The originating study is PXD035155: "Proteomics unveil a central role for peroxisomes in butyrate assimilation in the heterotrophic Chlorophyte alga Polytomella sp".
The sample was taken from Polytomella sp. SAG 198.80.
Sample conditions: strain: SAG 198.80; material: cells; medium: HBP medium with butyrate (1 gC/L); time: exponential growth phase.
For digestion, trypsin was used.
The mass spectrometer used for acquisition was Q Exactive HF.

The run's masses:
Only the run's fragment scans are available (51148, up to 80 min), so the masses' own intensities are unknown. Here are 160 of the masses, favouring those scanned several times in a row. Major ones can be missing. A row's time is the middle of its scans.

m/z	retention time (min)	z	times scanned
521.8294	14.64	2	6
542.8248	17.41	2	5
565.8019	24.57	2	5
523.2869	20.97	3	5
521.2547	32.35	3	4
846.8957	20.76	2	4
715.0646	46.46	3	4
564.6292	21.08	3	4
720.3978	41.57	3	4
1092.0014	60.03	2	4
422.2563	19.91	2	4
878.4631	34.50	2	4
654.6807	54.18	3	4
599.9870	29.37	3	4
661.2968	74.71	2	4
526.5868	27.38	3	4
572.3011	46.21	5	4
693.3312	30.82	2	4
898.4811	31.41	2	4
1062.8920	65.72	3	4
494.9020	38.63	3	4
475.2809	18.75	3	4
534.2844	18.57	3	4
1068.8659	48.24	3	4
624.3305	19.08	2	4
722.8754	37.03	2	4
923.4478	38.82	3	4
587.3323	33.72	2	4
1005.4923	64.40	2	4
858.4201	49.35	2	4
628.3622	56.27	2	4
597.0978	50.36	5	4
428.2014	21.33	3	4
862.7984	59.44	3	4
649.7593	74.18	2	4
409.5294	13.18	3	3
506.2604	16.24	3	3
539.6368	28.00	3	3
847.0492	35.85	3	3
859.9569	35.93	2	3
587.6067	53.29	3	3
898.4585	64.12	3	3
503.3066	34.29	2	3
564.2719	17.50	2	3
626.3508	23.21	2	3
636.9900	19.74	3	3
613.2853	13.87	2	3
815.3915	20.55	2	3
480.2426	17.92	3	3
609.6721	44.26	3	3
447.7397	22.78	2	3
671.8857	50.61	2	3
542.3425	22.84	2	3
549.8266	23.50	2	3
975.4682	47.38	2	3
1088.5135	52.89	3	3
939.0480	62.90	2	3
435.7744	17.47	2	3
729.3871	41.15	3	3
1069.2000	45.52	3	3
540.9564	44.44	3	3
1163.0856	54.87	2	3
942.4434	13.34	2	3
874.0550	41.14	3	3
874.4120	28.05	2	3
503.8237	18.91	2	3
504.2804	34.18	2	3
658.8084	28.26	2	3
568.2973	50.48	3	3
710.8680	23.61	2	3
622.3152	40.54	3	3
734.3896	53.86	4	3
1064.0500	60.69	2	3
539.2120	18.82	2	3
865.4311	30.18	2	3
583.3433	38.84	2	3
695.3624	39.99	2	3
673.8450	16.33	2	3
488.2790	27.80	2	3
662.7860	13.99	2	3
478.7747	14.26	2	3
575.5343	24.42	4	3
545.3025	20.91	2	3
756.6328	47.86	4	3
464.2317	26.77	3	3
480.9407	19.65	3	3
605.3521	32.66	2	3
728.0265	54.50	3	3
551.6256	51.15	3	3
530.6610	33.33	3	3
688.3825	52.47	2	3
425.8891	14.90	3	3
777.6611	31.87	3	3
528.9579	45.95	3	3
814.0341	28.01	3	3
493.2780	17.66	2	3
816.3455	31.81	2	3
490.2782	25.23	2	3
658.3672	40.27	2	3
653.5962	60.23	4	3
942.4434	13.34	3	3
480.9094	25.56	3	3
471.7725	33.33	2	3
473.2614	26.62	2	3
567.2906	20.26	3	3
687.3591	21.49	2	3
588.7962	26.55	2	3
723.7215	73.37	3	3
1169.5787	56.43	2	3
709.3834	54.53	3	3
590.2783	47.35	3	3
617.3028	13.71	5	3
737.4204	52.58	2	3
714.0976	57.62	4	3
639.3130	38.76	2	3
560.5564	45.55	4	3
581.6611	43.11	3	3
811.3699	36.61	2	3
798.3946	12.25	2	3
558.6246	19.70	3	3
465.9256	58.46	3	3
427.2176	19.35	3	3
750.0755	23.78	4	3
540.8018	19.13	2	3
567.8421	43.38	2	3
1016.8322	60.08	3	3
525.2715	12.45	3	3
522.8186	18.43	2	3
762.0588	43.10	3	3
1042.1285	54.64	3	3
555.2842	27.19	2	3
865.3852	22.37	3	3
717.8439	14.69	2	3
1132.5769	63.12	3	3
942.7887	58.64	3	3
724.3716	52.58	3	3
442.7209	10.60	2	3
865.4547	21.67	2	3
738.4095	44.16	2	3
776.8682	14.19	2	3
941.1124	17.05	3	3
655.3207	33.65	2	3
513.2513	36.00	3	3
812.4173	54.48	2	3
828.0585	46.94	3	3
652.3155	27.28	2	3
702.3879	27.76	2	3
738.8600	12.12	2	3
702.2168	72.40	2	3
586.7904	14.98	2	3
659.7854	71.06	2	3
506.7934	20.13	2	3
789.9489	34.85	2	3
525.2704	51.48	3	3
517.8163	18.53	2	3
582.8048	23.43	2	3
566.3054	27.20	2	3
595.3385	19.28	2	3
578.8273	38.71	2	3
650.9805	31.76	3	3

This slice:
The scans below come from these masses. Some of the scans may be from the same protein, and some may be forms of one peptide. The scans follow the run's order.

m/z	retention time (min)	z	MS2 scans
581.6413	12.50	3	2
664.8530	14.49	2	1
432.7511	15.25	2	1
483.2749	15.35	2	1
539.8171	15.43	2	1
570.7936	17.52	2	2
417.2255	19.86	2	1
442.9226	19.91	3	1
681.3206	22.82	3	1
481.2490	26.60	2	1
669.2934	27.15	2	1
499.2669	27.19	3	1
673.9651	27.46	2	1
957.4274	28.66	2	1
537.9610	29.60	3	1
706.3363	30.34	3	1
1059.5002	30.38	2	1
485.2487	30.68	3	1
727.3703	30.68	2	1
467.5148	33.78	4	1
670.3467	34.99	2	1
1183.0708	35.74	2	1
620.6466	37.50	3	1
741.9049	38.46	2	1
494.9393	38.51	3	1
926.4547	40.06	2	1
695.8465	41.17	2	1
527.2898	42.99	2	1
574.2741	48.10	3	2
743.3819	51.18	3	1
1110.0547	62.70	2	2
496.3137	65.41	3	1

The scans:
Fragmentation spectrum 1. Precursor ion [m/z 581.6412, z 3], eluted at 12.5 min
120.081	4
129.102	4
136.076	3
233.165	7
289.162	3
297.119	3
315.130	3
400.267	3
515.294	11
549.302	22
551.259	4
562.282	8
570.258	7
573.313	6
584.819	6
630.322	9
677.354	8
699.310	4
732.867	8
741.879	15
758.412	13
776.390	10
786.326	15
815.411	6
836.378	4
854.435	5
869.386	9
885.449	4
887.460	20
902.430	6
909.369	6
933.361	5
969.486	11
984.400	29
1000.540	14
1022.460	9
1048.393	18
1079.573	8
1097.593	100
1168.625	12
Likeliest peptide: IFEANAPIEKDDRPK (confidence 0.99)
Source protein: leucine--tRNA ligase (PPAR00522_LOCUS6220, A0A7S0UUZ6, Polytomella parva)
Annotated peaks: y3 (400.27); y4 (515.29); y5 (630.32); y6 (758.41); y7 (887.46); y8 (1000.54); y9 (1097.59); y9(2+) (549.30); y10 (1168.63); y10(2+) (584.82); y12(2+) (677.35); y13(2+) (741.88); y14(2+) (815.41); y1-18 (129.10); y9-18 (1079.57); y13-18(2+) (732.87); a2 (233.17); internal EAN-18 (297.12); internal EAN (315.13); imm F (120.08)

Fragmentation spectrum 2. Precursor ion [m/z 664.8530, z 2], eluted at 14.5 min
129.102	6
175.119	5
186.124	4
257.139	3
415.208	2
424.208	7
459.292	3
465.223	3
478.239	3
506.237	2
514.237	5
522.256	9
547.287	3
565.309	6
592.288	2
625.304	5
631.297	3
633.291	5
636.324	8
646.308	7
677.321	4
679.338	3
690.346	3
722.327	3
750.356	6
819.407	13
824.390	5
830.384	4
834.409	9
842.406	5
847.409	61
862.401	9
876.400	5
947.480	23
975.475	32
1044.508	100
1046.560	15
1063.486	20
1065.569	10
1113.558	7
Likeliest peptide: GKVPQEAIAEMR (confidence 0.75)
Source protein: leucine--tRNA ligase (PPAR00522_LOCUS6220, A0A7S0UUZ6, Polytomella parva), if the peptide is right
Annotated peaks: y1 (175.12); y4 (506.24); y7 (819.41); y8 (947.48); y9 (1044.51); b2 (186.12); y8-18(2+) (465.22)

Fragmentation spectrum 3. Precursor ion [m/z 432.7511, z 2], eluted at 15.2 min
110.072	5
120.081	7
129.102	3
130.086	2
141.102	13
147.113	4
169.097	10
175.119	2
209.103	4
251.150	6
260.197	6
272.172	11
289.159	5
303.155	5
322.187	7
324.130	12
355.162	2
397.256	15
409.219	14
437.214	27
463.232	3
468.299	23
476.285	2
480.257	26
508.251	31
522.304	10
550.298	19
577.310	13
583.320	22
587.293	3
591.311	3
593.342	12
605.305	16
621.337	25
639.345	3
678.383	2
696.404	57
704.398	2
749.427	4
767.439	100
Likeliest peptide: PALDAHLK (confidence 0.99)
Source protein: ATP synthase subunit alpha (PPAR00522_LOCUS16928, A0A7S0V9Y1, Polytomella parva)
Annotated peaks: y1 (147.11); y2 (260.20); y3 (397.26); y5 (583.32); y6 (696.40); y7 (767.44); b2 (169.10); b6 (605.31); b6(2+) (303.16); y1-18 (129.10); y1-17 (130.09); y7-18 (749.43); b6-18 (587.29); a2 (141.10); a6 (577.31); internal AH (209.10); internal HL (251.15); internal AHL (322.19); internal DAH (324.13); internal LDAH (437.21); imm H (110.07)

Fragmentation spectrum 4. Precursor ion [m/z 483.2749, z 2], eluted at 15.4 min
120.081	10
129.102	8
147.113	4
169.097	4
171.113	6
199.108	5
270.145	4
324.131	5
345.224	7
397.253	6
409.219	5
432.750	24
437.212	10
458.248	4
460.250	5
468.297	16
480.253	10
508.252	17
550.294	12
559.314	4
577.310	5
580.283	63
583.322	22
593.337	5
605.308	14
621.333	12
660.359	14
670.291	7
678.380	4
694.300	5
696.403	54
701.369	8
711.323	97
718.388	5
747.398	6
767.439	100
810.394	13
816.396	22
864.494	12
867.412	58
Against scan 3, the neutral mass is about 101.05 Da heavier. Shared peaks include scan 3's y1, y3, y5, y6 and y7. Shifted by that mass: scan 3's b2 to 270.15 (b3 here).
Likeliest peptide: TPALDAHLK (confidence 0.99)
Source protein: ATP synthase subunit alpha (PPAR00522_LOCUS16928, A0A7S0V9Y1, Polytomella parva)
Annotated peaks: y1 (147.11); y3 (397.25); y4 (468.30); y5 (583.32); y6 (696.40); y7 (767.44); y8 (864.49); y8(2+) (432.75); b2 (199.11); b3 (270.15); y1-18 (129.10); a2 (171.11); internal DAH (324.13); internal LDAH (437.21); internal PALDAH (605.31)

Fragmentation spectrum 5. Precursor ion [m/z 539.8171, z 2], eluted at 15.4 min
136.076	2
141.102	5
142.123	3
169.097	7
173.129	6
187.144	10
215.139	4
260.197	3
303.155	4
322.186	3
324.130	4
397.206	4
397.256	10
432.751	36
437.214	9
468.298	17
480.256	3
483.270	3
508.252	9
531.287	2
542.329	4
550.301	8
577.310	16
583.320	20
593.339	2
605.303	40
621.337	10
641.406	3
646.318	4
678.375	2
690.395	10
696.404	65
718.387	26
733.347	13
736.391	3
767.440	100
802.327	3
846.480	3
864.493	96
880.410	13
Relative to scan 4, this peptide measures about 113.08 Da heavier. The peaks in common include that scan's y3, y5, y6, y7, y8 and y8(2+). Moved by the same mass: that scan's y1 to 260.20 (y2 here).
Likeliest peptide: ITPALDAHLK (confidence 0.99)
Source protein: ATP synthase subunit alpha (PPAR00522_LOCUS16928, A0A7S0V9Y1, Polytomella parva)
Annotated peaks: y2 (260.20); y3 (397.26); y5 (583.32); y6 (696.40); y7 (767.44); y8 (864.49); y8(2+) (432.75); y9(2+) (483.27); b2 (215.14); y8-18 (846.48); a2 (187.14); internal PA-28 (141.10); internal PA (169.10); internal AHL (322.19); internal DAH (324.13); internal PALD (397.21); internal LDAH (437.21); internal PALDAH (605.30)

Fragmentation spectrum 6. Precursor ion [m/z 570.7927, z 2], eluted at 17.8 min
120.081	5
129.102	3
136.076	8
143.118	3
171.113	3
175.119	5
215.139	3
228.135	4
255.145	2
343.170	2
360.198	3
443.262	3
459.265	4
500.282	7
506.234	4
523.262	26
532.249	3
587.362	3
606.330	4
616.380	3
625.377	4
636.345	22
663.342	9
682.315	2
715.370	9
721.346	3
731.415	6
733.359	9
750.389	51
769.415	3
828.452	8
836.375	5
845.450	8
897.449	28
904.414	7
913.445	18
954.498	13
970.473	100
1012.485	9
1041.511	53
Likeliest peptide: VAGYNLYNAR (confidence 0.99)
Source protein: leucine--tRNA ligase (PPAR00522_LOCUS6220, A0A7S0UUZ6, Polytomella parva)
Annotated peaks: y1 (175.12); y3 (360.20); y4 (523.26); y5 (636.35); y6 (750.39); y7 (913.45); y8 (970.47); y9 (1041.51); b2 (171.11); b3 (228.14); y3-17 (343.17); y4-17 (506.23); y6-17 (733.36); a2 (143.12); imm Y (136.08)

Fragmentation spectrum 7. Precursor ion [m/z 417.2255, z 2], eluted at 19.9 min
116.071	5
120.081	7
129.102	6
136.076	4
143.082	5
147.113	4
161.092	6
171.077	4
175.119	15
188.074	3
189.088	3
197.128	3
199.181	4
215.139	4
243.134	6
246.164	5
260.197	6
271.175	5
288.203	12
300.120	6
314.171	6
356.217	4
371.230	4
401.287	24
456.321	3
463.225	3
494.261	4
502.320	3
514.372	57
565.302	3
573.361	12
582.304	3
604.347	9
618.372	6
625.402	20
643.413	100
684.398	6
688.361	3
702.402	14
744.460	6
Likeliest peptide: MEALELK (confidence 0.90)
Source protein: leucine--tRNA ligase (PPAR00522_LOCUS6220, A0A7S0UUZ6, Polytomella parva)
Annotated peaks: y1 (147.11); y2 (260.20); y4 (502.32); y5 (573.36); y6 (702.40); y1-18 (129.10); y3-18 (371.23); y6-18 (684.40)

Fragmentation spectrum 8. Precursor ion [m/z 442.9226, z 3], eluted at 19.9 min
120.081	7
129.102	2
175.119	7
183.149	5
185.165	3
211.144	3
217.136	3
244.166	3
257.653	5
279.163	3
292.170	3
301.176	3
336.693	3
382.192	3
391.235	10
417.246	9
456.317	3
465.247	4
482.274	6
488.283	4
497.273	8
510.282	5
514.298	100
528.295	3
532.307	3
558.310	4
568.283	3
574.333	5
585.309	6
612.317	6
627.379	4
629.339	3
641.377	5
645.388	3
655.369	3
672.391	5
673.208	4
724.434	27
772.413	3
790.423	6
Likeliest peptide: QKQFAPIPIER (confidence 0.99)
Source protein: ATP synthase subunit alpha (PPAR00522_LOCUS16928, A0A7S0V9Y1, Polytomella parva)
Annotated peaks: y1 (175.12); y3 (417.25); y4 (514.30); y4(2+) (257.65); y5 (627.38); y6 (724.43); y4-17 (497.27); b2-18(2+) (120.08); b5-18 (585.31); internal PI-28 (183.15); internal PI (211.14)

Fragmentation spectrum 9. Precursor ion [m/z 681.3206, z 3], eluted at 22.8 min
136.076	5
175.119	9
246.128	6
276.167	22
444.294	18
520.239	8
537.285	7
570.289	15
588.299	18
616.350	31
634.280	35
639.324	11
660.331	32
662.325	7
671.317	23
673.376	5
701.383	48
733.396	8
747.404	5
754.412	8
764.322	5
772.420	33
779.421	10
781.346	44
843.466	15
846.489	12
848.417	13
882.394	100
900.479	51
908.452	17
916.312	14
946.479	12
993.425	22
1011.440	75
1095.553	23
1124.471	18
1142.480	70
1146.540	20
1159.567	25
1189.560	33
Likeliest peptide: KATEASLAQMETFNEDTR (confidence 0.99)
Source protein: leucine--tRNA ligase (PPAR00522_LOCUS6220, A0A7S0UUZ6, Polytomella parva)
Annotated peaks: y1 (175.12); y2 (276.17); y4 (520.24); y5 (634.28); y6 (781.35); y7 (882.39); y8 (1011.44); y9 (1142.48); b6 (588.30); b7 (701.38); b8 (772.42); b9 (900.48); y6-17 (764.32); y8-18 (993.43); y9-18 (1124.47); b6-18 (570.29); b8-18 (754.41)

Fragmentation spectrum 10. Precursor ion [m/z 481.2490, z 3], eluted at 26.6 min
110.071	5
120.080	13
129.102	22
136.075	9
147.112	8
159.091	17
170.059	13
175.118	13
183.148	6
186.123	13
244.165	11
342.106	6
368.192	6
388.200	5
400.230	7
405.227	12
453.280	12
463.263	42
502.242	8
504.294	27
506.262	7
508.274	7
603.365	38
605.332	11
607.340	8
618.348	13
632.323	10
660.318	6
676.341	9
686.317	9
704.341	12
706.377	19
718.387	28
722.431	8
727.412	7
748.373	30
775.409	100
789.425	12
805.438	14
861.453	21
Likeliest peptide: unidentified
Several fragments fit a peptide of similar m/z: WGDVVMVR, 2+, precursor 481.25. Ions: y1 (175.12); y3 (405.23); y4 (504.29); y5 (603.37); y6 (718.39); y7 (775.41)

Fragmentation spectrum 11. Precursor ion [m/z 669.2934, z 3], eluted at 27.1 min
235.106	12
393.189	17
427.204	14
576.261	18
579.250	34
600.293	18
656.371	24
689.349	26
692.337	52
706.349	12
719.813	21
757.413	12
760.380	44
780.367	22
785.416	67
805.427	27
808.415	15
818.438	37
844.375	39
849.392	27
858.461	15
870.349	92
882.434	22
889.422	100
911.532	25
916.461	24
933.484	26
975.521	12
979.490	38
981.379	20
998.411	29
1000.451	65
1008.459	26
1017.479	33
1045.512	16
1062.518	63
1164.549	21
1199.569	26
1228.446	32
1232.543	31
Likeliest peptide: YAVFSPLDDQPC(+57.02)ADHDR (confidence 0.90)
Source protein: leucine--tRNA ligase (PPAR00522_LOCUS6220, A0A7S0UUZ6, Polytomella parva)
Annotated peaks: y3 (427.20); y7 (870.35); y8 (998.41); y10 (1228.45); y12(2+) (719.81); b2 (235.11); b9 (1008.46); y8-17 (981.38)

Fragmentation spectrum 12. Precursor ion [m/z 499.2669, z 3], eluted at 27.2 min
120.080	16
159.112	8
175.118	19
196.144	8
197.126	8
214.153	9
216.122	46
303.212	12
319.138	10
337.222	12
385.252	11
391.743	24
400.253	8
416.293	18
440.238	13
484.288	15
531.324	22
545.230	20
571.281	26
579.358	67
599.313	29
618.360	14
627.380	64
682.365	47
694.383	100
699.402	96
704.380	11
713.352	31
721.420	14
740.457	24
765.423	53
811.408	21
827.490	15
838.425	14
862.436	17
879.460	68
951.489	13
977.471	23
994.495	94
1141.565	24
Likeliest peptide: QLIFDNADYIKR (confidence 0.99)
Source protein: leucine--tRNA ligase (PPAR00522_LOCUS6220, A0A7S0UUZ6, Polytomella parva)
Annotated peaks: y1 (175.12); y2 (303.21); y3 (416.29); y4 (579.36); y5 (694.38); y6 (765.42); y7 (879.46); y7(2+) (440.24); y8 (994.50); y9 (1141.57); y9(2+) (571.28); y7-17 (862.44); y8-17 (977.47); b3-18 (337.22); b4-18 (484.29); b5-18 (599.31); b6-18 (713.35); a2 (214.15); imm F (120.08)

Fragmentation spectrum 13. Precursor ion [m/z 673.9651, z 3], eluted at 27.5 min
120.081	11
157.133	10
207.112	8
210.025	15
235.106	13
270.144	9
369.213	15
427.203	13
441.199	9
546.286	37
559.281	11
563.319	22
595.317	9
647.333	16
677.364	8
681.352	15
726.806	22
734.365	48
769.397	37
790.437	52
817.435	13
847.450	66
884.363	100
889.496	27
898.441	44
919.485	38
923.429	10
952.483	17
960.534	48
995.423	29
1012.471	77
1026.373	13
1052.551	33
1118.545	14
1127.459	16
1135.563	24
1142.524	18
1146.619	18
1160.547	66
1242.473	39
Likeliest peptide: YAVFSPLDDQPC(+71.04)ADHDR (confidence 0.35)
Source protein: leucine--tRNA ligase (PPAR00522_LOCUS6220, A0A7S0UUZ6, Polytomella parva), if the peptide is right
Annotated peaks: y3 (427.20); y7 (884.36); y10 (1242.47); y12(2+) (726.81); b2 (235.11); a2 (207.11); internal PLDD (441.20); imm F (120.08)

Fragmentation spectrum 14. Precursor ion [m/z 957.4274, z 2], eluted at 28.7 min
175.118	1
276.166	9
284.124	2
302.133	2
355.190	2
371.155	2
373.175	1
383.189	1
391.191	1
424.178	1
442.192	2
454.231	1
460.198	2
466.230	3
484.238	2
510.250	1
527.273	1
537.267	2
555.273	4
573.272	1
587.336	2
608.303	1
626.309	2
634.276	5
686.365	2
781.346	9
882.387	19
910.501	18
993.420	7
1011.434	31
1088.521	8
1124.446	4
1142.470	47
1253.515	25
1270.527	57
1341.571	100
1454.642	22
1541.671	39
Relative to scan 9, this peptide measures about 128.10 Da lighter. The peaks in common include that scan's y1, y2, y5, y6, y7, y8 and y9. Moved by the same mass: that scan's b6 to 460.20 (b5 here).
Likeliest peptide: ATEASLAQMETFNEDTR (confidence 0.99)
Source protein: leucine--tRNA ligase (PPAR00522_LOCUS6220, A0A7S0UUZ6, Polytomella parva)
Annotated peaks: y1 (175.12); y2 (276.17); y3 (391.19); y5 (634.28); y6 (781.35); y7 (882.39); y8 (1011.43); y9 (1142.47); y10 (1270.53); y11 (1341.57); y12 (1454.64); y13 (1541.67); b3 (302.13); b4 (373.18); b5 (460.20); y8-18 (993.42); y9-18 (1124.45); y10-17 (1253.52); b3-18 (284.12); b5-18 (442.19); b6-18 (555.27); b7-18 (626.31)

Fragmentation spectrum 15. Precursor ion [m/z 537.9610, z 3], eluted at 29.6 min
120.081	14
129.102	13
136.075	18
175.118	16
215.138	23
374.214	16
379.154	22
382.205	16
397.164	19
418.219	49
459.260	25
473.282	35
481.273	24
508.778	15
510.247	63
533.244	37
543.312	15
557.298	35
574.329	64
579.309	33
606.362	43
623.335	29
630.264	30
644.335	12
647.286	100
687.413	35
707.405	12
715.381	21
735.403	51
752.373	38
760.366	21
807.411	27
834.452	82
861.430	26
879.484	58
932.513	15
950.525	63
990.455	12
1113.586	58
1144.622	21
Likeliest peptide: QTVAVYAATKGFLDK (confidence 0.90)
Source protein: ATP synthase subunit alpha (PPAR00522_LOCUS16928, A0A7S0V9Y1, Polytomella parva)
Annotated peaks: y5 (579.31); y6 (707.41); y8 (879.48); y9 (950.53); y10 (1113.59); y10(2+) (557.30); y1-18 (129.10); y9-18 (932.51); b4-18 (382.21); b5-18 (481.27); b6-18 (644.34); imm F (120.08); imm Y (136.08)

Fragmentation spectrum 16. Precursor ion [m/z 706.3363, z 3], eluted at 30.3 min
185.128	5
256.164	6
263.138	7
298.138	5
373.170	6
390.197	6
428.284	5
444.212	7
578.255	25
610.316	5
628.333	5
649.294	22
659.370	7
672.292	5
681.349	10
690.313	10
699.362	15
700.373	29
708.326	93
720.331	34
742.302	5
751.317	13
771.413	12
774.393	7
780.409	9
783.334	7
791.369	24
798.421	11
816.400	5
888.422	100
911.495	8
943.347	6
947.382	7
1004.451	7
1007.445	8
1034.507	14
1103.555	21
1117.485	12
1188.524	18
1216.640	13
Likeliest peptide: ALAAATEAVMANDPAAAGMNEK (confidence 0.99)
Source protein: leucine--tRNA ligase (PPAR00522_LOCUS6220, A0A7S0UUZ6, Polytomella parva)
Annotated peaks: y3 (390.20); y5 (578.26); y6 (649.29); y7 (720.33); y8 (791.37); y9 (888.42); y11 (1117.49); y12 (1188.52); b2 (185.13); b3 (256.16); b7 (628.33); b8 (699.36); b9 (798.42); y3-17 (373.17); b7-18 (610.32); b8-18 (681.35); b9-18 (780.41)

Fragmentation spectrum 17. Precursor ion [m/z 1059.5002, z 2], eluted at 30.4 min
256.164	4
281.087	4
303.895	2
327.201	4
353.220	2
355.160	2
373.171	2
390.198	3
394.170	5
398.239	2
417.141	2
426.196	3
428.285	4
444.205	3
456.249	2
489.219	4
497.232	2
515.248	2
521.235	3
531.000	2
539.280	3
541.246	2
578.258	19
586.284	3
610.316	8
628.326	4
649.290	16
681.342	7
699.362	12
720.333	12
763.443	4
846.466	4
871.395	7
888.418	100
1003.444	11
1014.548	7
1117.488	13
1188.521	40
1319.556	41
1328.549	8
Likeliest peptide: ALAAATEAVMANDPAAAGMNEK at M+1 (confidence 0.99)
Source protein: leucine--tRNA ligase (PPAR00522_LOCUS6220, A0A7S0UUZ6, Polytomella parva)
Annotated peaks: y3 (390.20); y4 (521.24); y5 (578.26); y6 (649.29); y7 (720.33); y9 (888.42); y10 (1003.44); y11 (1117.49); y12 (1188.52); y13 (1319.56); b3 (256.16); b4 (327.20); b5 (398.24); b7 (628.33); b8 (699.36); y3-17 (373.17); y9-17 (871.40); b7-18 (610.32); internal DPAA (355.16)

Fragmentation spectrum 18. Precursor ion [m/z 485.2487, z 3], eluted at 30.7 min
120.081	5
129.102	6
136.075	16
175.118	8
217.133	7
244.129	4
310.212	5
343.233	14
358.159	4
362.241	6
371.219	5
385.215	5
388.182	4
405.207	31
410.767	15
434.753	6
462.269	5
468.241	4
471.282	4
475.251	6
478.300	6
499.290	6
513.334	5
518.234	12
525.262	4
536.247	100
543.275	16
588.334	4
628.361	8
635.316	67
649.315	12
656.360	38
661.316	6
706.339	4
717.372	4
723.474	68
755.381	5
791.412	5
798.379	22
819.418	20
Likeliest peptide: GLKDELYVMTER (confidence 0.99)
Source protein: leucine--tRNA ligase (PPAR00522_LOCUS6220, A0A7S0UUZ6, Polytomella parva)
Annotated peaks: y1 (175.12); y3 (405.21); y4 (536.25); y5 (635.32); y6 (798.38); b5 (543.28); b6 (656.36); b7 (819.42); y3-17 (388.18); y4-18 (518.23); a6 (628.36); internal KD (244.13); internal DEL (358.16); imm Y (136.08)

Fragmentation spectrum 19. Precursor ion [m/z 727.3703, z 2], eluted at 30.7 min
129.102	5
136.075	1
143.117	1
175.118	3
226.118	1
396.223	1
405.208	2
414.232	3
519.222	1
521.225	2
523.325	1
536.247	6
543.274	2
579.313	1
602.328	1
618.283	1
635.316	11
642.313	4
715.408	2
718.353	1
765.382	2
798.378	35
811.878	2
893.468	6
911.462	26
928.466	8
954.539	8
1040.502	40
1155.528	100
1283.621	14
The same neutral mass as scan 18, in a different charge state and at about the same time. Shared peaks include scan 18's b5, y1, y3, y4, y5 and y6.
Likeliest peptide: GLKDELYVMTER (confidence 0.99)
Source protein: leucine--tRNA ligase (PPAR00522_LOCUS6220, A0A7S0UUZ6, Polytomella parva)
Annotated peaks: y1 (175.12); y3 (405.21); y4 (536.25); y5 (635.32); y6 (798.38); y7 (911.46); y8 (1040.50); y9 (1155.53); y10 (1283.62); y10(2+) (642.31); b4 (414.23); b5 (543.27); y4-17 (519.22); y5-17 (618.28); b4-18 (396.22); a2 (143.12); internal DELY (521.23); imm Y (136.08)

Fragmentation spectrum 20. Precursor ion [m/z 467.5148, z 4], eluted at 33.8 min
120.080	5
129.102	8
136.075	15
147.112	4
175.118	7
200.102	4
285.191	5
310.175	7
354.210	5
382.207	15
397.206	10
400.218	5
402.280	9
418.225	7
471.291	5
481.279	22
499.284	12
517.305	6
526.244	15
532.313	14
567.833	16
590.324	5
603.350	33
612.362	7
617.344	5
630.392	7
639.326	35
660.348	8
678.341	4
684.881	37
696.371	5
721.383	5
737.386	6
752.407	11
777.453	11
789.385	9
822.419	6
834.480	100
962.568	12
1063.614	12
Against scan 15, this peptide measures about 255.17 Da heavier. Shifted by that mass, divided by the ion's charge: scan 15's y5 to 834.48 (y7 here), y6 to 962.57 (y8 here), y10(2+) to 684.88 (y12(2+) here).
Likeliest peptide: QTVAVYAATKGFLDKVR (confidence 0.99)
Source protein: ATP synthase subunit alpha (PPAR00522_LOCUS16928, A0A7S0V9Y1, Polytomella parva)
Annotated peaks: y1 (175.12); y3 (402.28); y4 (517.31); y5 (630.39); y6 (777.45); y7 (834.48); y8 (962.57); y9 (1063.61); y9(2+) (532.31); y10(2+) (567.83); y11(2+) (603.35); y12(2+) (684.88); b4 (400.22); b5 (499.28); b4-18 (382.21); b5-18 (481.28); a5 (471.29); imm F (120.08); imm Y (136.08)

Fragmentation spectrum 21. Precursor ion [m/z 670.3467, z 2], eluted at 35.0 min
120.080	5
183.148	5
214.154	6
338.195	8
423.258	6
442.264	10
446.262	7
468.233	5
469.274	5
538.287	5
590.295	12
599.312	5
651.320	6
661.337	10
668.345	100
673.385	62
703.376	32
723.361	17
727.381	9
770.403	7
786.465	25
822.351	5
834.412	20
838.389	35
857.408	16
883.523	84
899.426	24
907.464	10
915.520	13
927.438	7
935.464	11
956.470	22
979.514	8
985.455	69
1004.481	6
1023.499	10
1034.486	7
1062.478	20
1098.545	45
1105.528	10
Compared with scan 12, the neutral mass is about 156.10 Da lighter. Moved by the same mass: that scan's y4 to 423.26 (y3 here), y5 to 538.29 (y4 here), y7 to 723.36 (y6 here), y8 to 838.39 (y7 here), y9 to 985.46 (y8 here).
Likeliest peptide: QLIFDNADYIK (confidence 0.99)
Source protein: leucine--tRNA ligase (PPAR00522_LOCUS6220, A0A7S0UUZ6, Polytomella parva)
Annotated peaks: y3 (423.26); y4 (538.29); y6 (723.36); y7 (838.39); y8 (985.46); y9 (1098.55); b5-18 (599.31); b8-18 (899.43); b9-18 (1062.48); a2 (214.15); p-18(2+) (661.34); imm F (120.08)

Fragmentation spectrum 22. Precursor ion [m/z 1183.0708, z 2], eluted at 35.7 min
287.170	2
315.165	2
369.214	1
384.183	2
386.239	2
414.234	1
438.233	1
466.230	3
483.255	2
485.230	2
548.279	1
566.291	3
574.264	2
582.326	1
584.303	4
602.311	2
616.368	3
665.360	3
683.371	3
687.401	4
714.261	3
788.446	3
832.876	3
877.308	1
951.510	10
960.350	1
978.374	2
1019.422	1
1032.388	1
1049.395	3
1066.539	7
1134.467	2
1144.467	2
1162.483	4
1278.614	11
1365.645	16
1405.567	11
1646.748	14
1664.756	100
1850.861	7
Likeliest peptide: GTGVVTSVPSDSPDDYTALQDLK (confidence 0.99)
Source protein: leucine--tRNA ligase (PPAR00522_LOCUS6220, A0A7S0UUZ6, Polytomella parva)
Annotated peaks: y5 (616.37); y6 (687.40); y7 (788.45); y8 (951.51); y9 (1066.54); y11 (1278.61); y12 (1365.65); y15 (1664.76); y15(2+) (832.88); y17 (1850.86); b4 (315.17); b5 (414.23); b7 (602.31); y15-18 (1646.75); b7-18 (584.30); b8-18 (683.37); a4 (287.17); a5 (386.24)

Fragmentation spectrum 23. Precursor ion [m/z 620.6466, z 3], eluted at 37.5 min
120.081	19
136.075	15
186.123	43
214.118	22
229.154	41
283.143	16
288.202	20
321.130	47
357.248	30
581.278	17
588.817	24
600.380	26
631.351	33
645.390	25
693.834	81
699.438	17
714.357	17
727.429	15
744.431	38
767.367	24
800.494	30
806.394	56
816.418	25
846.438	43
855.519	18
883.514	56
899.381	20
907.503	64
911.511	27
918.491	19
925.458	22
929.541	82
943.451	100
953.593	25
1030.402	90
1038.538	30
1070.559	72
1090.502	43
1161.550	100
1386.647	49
Likeliest peptide: NVLFPQAFHC(+57.02)TGMPIK (confidence 0.99)
Source protein: leucine--tRNA ligase (PPAR00522_LOCUS6220, A0A7S0UUZ6, Polytomella parva)
Annotated peaks: y3 (357.25); y7 (806.39); y8 (943.45); y10 (1161.55); y10(2+) (581.28); y12(2+) (693.83); y13(2+) (767.37); b2 (214.12); a2 (186.12); imm F (120.08)

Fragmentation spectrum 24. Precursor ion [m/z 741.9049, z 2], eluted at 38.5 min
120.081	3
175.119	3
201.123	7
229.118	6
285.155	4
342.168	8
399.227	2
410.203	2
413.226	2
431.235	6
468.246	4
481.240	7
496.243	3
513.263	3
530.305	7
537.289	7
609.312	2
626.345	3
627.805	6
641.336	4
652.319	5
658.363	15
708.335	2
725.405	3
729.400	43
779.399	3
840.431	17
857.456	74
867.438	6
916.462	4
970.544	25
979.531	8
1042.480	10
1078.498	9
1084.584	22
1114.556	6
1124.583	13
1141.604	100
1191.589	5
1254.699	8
Likeliest peptide: DLLGNIQAQVQQR (confidence 0.99)
Source protein: leucine--tRNA ligase (PPAR00522_LOCUS6220, A0A7S0UUZ6, Polytomella parva)
Annotated peaks: y1 (175.12); y3 (431.24); y4 (530.31); y5 (658.36); y6 (729.40); y7 (857.46); y8 (970.54); y9 (1084.58); y10 (1141.60); y11 (1254.70); b2 (229.12); b4 (399.23); b5 (513.26); b6 (626.35); y3-18 (413.23); y5-17 (641.34); y7-17 (840.43); y10-17 (1124.58); b5-17 (496.24); a2 (201.12); internal LGN (285.16)

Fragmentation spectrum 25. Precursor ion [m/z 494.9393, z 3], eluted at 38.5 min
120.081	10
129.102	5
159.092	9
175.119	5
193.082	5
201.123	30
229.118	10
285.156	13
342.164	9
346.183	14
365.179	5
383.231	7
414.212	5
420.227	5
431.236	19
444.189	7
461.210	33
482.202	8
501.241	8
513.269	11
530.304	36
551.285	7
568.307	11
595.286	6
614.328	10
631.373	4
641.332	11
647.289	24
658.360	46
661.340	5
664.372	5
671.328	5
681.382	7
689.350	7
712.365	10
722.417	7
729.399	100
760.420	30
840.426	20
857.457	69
The same neutral mass as scan 24, at another charge and at about the same time. Recurring here: scan 24's b2, b5, y1, y3, y4, y5, y6 and y7.
Likeliest peptide: DLLGNIQAQVQQR (confidence 0.99)
Source protein: leucine--tRNA ligase (PPAR00522_LOCUS6220, A0A7S0UUZ6, Polytomella parva)
Annotated peaks: y1 (175.12); y3 (431.24); y4 (530.30); y5 (658.36); y6 (729.40); y7 (857.46); b2 (229.12); b5 (513.27); y3-17 (414.21); y5-17 (641.33); y7-17 (840.43); a2 (201.12); internal LGN (285.16)

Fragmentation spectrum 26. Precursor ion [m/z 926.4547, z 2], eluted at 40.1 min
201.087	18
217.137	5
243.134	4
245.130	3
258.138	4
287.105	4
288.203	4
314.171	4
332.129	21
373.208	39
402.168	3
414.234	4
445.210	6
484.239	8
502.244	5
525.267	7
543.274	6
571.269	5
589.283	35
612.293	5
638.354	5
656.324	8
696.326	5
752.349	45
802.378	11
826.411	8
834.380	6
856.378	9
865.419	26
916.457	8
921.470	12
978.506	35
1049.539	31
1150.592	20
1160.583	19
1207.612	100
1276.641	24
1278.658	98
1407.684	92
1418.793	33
Likeliest peptide: AEMLEAGTALLYSEPEK (confidence 0.99)
Source protein: leucine--tRNA ligase (PPAR00522_LOCUS6220, A0A7S0UUZ6, Polytomella parva)
Annotated peaks: y3 (373.21); y4 (502.24); y5 (589.28); y6 (752.35); y7 (865.42); y8 (978.51); y9 (1049.54); y9(2+) (525.27); y10 (1150.59); y11 (1207.61); y12 (1278.66); y13 (1407.68); y15(2+) (826.41); b2 (201.09); b3 (332.13); b4 (445.21); y2-18 (258.14); y4-18 (484.24); y5-18 (571.27); b9-18 (856.38); internal ML-28 (217.14); internal LE (243.13); internal ML (245.13); internal LEA (314.17)

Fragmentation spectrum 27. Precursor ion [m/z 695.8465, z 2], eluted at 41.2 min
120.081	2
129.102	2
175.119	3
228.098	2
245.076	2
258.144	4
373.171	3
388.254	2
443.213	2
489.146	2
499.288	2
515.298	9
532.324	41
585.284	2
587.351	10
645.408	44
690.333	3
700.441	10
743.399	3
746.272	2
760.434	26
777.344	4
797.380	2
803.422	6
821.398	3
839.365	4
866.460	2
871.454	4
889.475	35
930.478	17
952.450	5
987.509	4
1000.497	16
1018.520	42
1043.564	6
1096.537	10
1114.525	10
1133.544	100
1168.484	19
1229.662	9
Likeliest peptide: SGIDEEDIPLFR (confidence 0.99)
Source protein: leucine--tRNA ligase (PPAR00522_LOCUS6220, A0A7S0UUZ6, Polytomella parva)
Annotated peaks: y1 (175.12); y4 (532.32); y5 (645.41); y6 (760.43); y7 (889.48); y8 (1018.52); y9 (1133.54); b3 (258.14); b4 (373.17); y4-17 (515.30); internal DE (245.08); internal DEED (489.15); imm F (120.08)

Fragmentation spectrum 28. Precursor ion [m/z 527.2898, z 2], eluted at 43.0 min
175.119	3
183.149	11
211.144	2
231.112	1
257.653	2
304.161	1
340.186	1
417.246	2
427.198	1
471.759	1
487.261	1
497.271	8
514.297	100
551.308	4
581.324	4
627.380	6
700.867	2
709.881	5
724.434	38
Compared with scan 8, the neutral mass is about 273.18 Da lighter. Recurring here: scan 8's y1, y3, y4, y4(2+), y5 and y6.
Likeliest peptide: (-17.03)-QFAPIPIER (confidence 0.99)
Source protein: ATP synthase subunit alpha (PPAR00522_LOCUS16928, A0A7S0V9Y1, Polytomella parva)
Annotated peaks: y1 (175.12); y2 (304.16); y3 (417.25); y4 (514.30); y4(2+) (257.65); y5 (627.38); y6 (724.43); b4 (427.20); y4-17 (497.27); a2 (231.11); internal PI-28 (183.15); internal PI (211.14); internal PIE (340.19)

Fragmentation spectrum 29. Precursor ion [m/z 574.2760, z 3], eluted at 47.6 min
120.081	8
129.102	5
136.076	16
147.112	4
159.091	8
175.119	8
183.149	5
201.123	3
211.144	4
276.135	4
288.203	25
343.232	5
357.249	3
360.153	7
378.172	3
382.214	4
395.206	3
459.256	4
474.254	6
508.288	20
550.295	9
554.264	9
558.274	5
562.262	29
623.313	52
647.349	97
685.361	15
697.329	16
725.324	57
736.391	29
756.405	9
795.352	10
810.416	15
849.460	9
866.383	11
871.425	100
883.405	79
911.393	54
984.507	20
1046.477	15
Likeliest peptide: REFEYWYPFDLR (confidence 0.99)
Source protein: leucine--tRNA ligase (PPAR00522_LOCUS6220, A0A7S0UUZ6, Polytomella parva)
Annotated peaks: y1 (175.12); y2 (288.20); y4 (550.30); y5 (647.35); y6 (810.42); b4 (562.26); b5 (725.32); b6 (911.39); a5 (697.33); a6 (883.41); internal PFD (360.15); imm F (120.08); imm Y (136.08); imm W (159.09)

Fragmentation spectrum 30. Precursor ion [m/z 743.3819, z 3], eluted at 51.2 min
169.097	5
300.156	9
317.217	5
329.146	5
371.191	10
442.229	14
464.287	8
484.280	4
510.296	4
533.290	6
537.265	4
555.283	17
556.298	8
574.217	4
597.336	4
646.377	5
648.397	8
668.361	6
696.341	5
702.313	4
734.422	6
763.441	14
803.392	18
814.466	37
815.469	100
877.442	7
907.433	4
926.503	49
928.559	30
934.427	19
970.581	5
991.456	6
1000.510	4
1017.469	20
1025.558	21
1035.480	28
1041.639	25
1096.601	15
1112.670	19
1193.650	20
Likeliest peptide: YGIKPEDMTPAVYDAIFLGK (confidence 0.99)
Source protein: leucine--tRNA ligase (PPAR00522_LOCUS6220, A0A7S0UUZ6, Polytomella parva)
Annotated peaks: y3 (317.22); y4 (464.29); y6 (648.40); y7 (763.44); y8 (926.50); y9 (1025.56); y10 (1096.60); y11 (1193.65); y11(2+) (597.34); b7 (803.39); b8 (934.43); b9 (1035.48); b9-18 (1017.47); internal DAI (300.16); internal PEDMT (574.22)

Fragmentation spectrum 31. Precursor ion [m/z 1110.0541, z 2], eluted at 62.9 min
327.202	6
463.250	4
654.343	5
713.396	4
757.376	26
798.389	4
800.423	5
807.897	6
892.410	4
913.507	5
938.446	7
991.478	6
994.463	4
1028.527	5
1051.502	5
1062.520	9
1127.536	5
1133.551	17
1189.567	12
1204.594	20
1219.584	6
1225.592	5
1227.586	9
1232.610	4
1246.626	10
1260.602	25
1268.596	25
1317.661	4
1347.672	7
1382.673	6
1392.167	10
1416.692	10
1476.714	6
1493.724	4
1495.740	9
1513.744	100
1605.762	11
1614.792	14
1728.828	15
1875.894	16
Likeliest peptide: ELAWIEETLAAVNNDSSSLR at M+1 (confidence 0.90)
Source protein: leucine--tRNA ligase (PPAR00522_LOCUS6220, A0A7S0UUZ6, Polytomella parva)
Annotated peaks: y8 (892.41); y9 (991.48); y10 (1062.52); y11 (1133.55); y12 (1246.63); y13 (1347.67); y14 (1476.71); y15 (1605.76)

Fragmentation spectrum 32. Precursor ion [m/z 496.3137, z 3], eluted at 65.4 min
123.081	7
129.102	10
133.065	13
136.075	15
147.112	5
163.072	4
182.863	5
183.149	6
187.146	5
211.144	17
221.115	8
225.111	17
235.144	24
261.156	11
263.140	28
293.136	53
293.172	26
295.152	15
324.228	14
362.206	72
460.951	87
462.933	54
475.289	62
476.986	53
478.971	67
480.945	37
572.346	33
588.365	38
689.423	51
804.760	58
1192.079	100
Likeliest peptide: VYVLPLLTILTNK (confidence 0.99)
Source protein: leucine--tRNA ligase (PPAR00522_LOCUS6220, A0A7S0UUZ6, Polytomella parva)
Annotated peaks: y1 (147.11); y2 (261.16); y5 (588.37); y6 (689.42); b2 (263.14); b3 (362.21); b4 (475.29); b5 (572.35); y1-18 (129.10); a2 (235.14); internal LPL (324.23); imm Y (136.08)

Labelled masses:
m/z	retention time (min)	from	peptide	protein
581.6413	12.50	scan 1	IFEANAPIEKDDRPK	leucine--tRNA ligase (A0A7S0UUZ6)
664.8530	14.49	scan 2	GKVPQEAIAEMR (uncertain)	leucine--tRNA ligase (A0A7S0UUZ6), if the peptide is right
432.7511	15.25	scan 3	PALDAHLK	ATP synthase subunit alpha (A0A7S0V9Y1)
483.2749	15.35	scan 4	TPALDAHLK	ATP synthase subunit alpha (A0A7S0V9Y1)
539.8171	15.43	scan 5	ITPALDAHLK	ATP synthase subunit alpha (A0A7S0V9Y1)
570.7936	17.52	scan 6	VAGYNLYNAR	leucine--tRNA ligase (A0A7S0UUZ6)
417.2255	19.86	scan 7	MEALELK	leucine--tRNA ligase (A0A7S0UUZ6)
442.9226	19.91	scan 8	QKQFAPIPIER	ATP synthase subunit alpha (A0A7S0V9Y1)
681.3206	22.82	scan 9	KATEASLAQMETFNEDTR	leucine--tRNA ligase (A0A7S0UUZ6)
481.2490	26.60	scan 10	unlabelled	-
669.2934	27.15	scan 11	YAVFSPLDDQPC(+57.02)ADHDR	leucine--tRNA ligase (A0A7S0UUZ6)
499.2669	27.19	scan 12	QLIFDNADYIKR	leucine--tRNA ligase (A0A7S0UUZ6)
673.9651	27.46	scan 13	YAVFSPLDDQPC(+71.04)ADHDR (only a guess)	leucine--tRNA ligase (A0A7S0UUZ6), if the peptide is right
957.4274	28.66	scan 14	ATEASLAQMETFNEDTR	leucine--tRNA ligase (A0A7S0UUZ6)
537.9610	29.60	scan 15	QTVAVYAATKGFLDK	ATP synthase subunit alpha (A0A7S0V9Y1)
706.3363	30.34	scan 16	ALAAATEAVMANDPAAAGMNEK	leucine--tRNA ligase (A0A7S0UUZ6)
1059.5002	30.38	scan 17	ALAAATEAVMANDPAAAGMNEK at M+1	leucine--tRNA ligase (A0A7S0UUZ6)
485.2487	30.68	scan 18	GLKDELYVMTER	leucine--tRNA ligase (A0A7S0UUZ6)
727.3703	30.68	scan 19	GLKDELYVMTER	leucine--tRNA ligase (A0A7S0UUZ6)
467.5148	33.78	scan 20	QTVAVYAATKGFLDKVR	ATP synthase subunit alpha (A0A7S0V9Y1)
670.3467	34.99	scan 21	QLIFDNADYIK	leucine--tRNA ligase (A0A7S0UUZ6)
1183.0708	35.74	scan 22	GTGVVTSVPSDSPDDYTALQDLK	leucine--tRNA ligase (A0A7S0UUZ6)
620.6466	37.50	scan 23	NVLFPQAFHC(+57.02)TGMPIK	leucine--tRNA ligase (A0A7S0UUZ6)
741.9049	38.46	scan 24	DLLGNIQAQVQQR	leucine--tRNA ligase (A0A7S0UUZ6)
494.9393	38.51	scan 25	DLLGNIQAQVQQR	leucine--tRNA ligase (A0A7S0UUZ6)
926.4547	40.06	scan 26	AEMLEAGTALLYSEPEK	leucine--tRNA ligase (A0A7S0UUZ6)
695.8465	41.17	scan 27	SGIDEEDIPLFR	leucine--tRNA ligase (A0A7S0UUZ6)
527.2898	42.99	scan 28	(-17.03)-QFAPIPIER	ATP synthase subunit alpha (A0A7S0V9Y1)
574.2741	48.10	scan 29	REFEYWYPFDLR	leucine--tRNA ligase (A0A7S0UUZ6)
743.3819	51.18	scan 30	YGIKPEDMTPAVYDAIFLGK	leucine--tRNA ligase (A0A7S0UUZ6)
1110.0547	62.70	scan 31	ELAWIEETLAAVNNDSSSLR at M+1	leucine--tRNA ligase (A0A7S0UUZ6)
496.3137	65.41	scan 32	VYVLPLLTILTNK	leucine--tRNA ligase (A0A7S0UUZ6)

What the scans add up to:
- Scans 1, 6, 7, 9, 11, 12, 14, 16, 17, 18, 19, 21, 22, 23, 24, 25, 26, 27, 29, 30, 31 and 32: 19 peptides of leucine--tRNA ligase (PPAR00522_LOCUS6220, A0A7S0UUZ6, Polytomella parva). These scans cover residues 15-27, 33-47, 85-100, 172-183, 245-261, 277-283, 326-337, 380-415, 504-520, 549-566, 631-650, 671-682, 781-800, 839-848, 1006-1027 and 1062-1073 of its 1124 residues. Scans 2 and 13 may belong here too.
- Scans 3, 4, 5, 8, 15, 20 and 28: 7 peptides of ATP synthase subunit alpha (PPAR00522_LOCUS16928, A0A7S0V9Y1, Polytomella parva). These scans cover residues 486-513 and 542-551 of its 562 residues.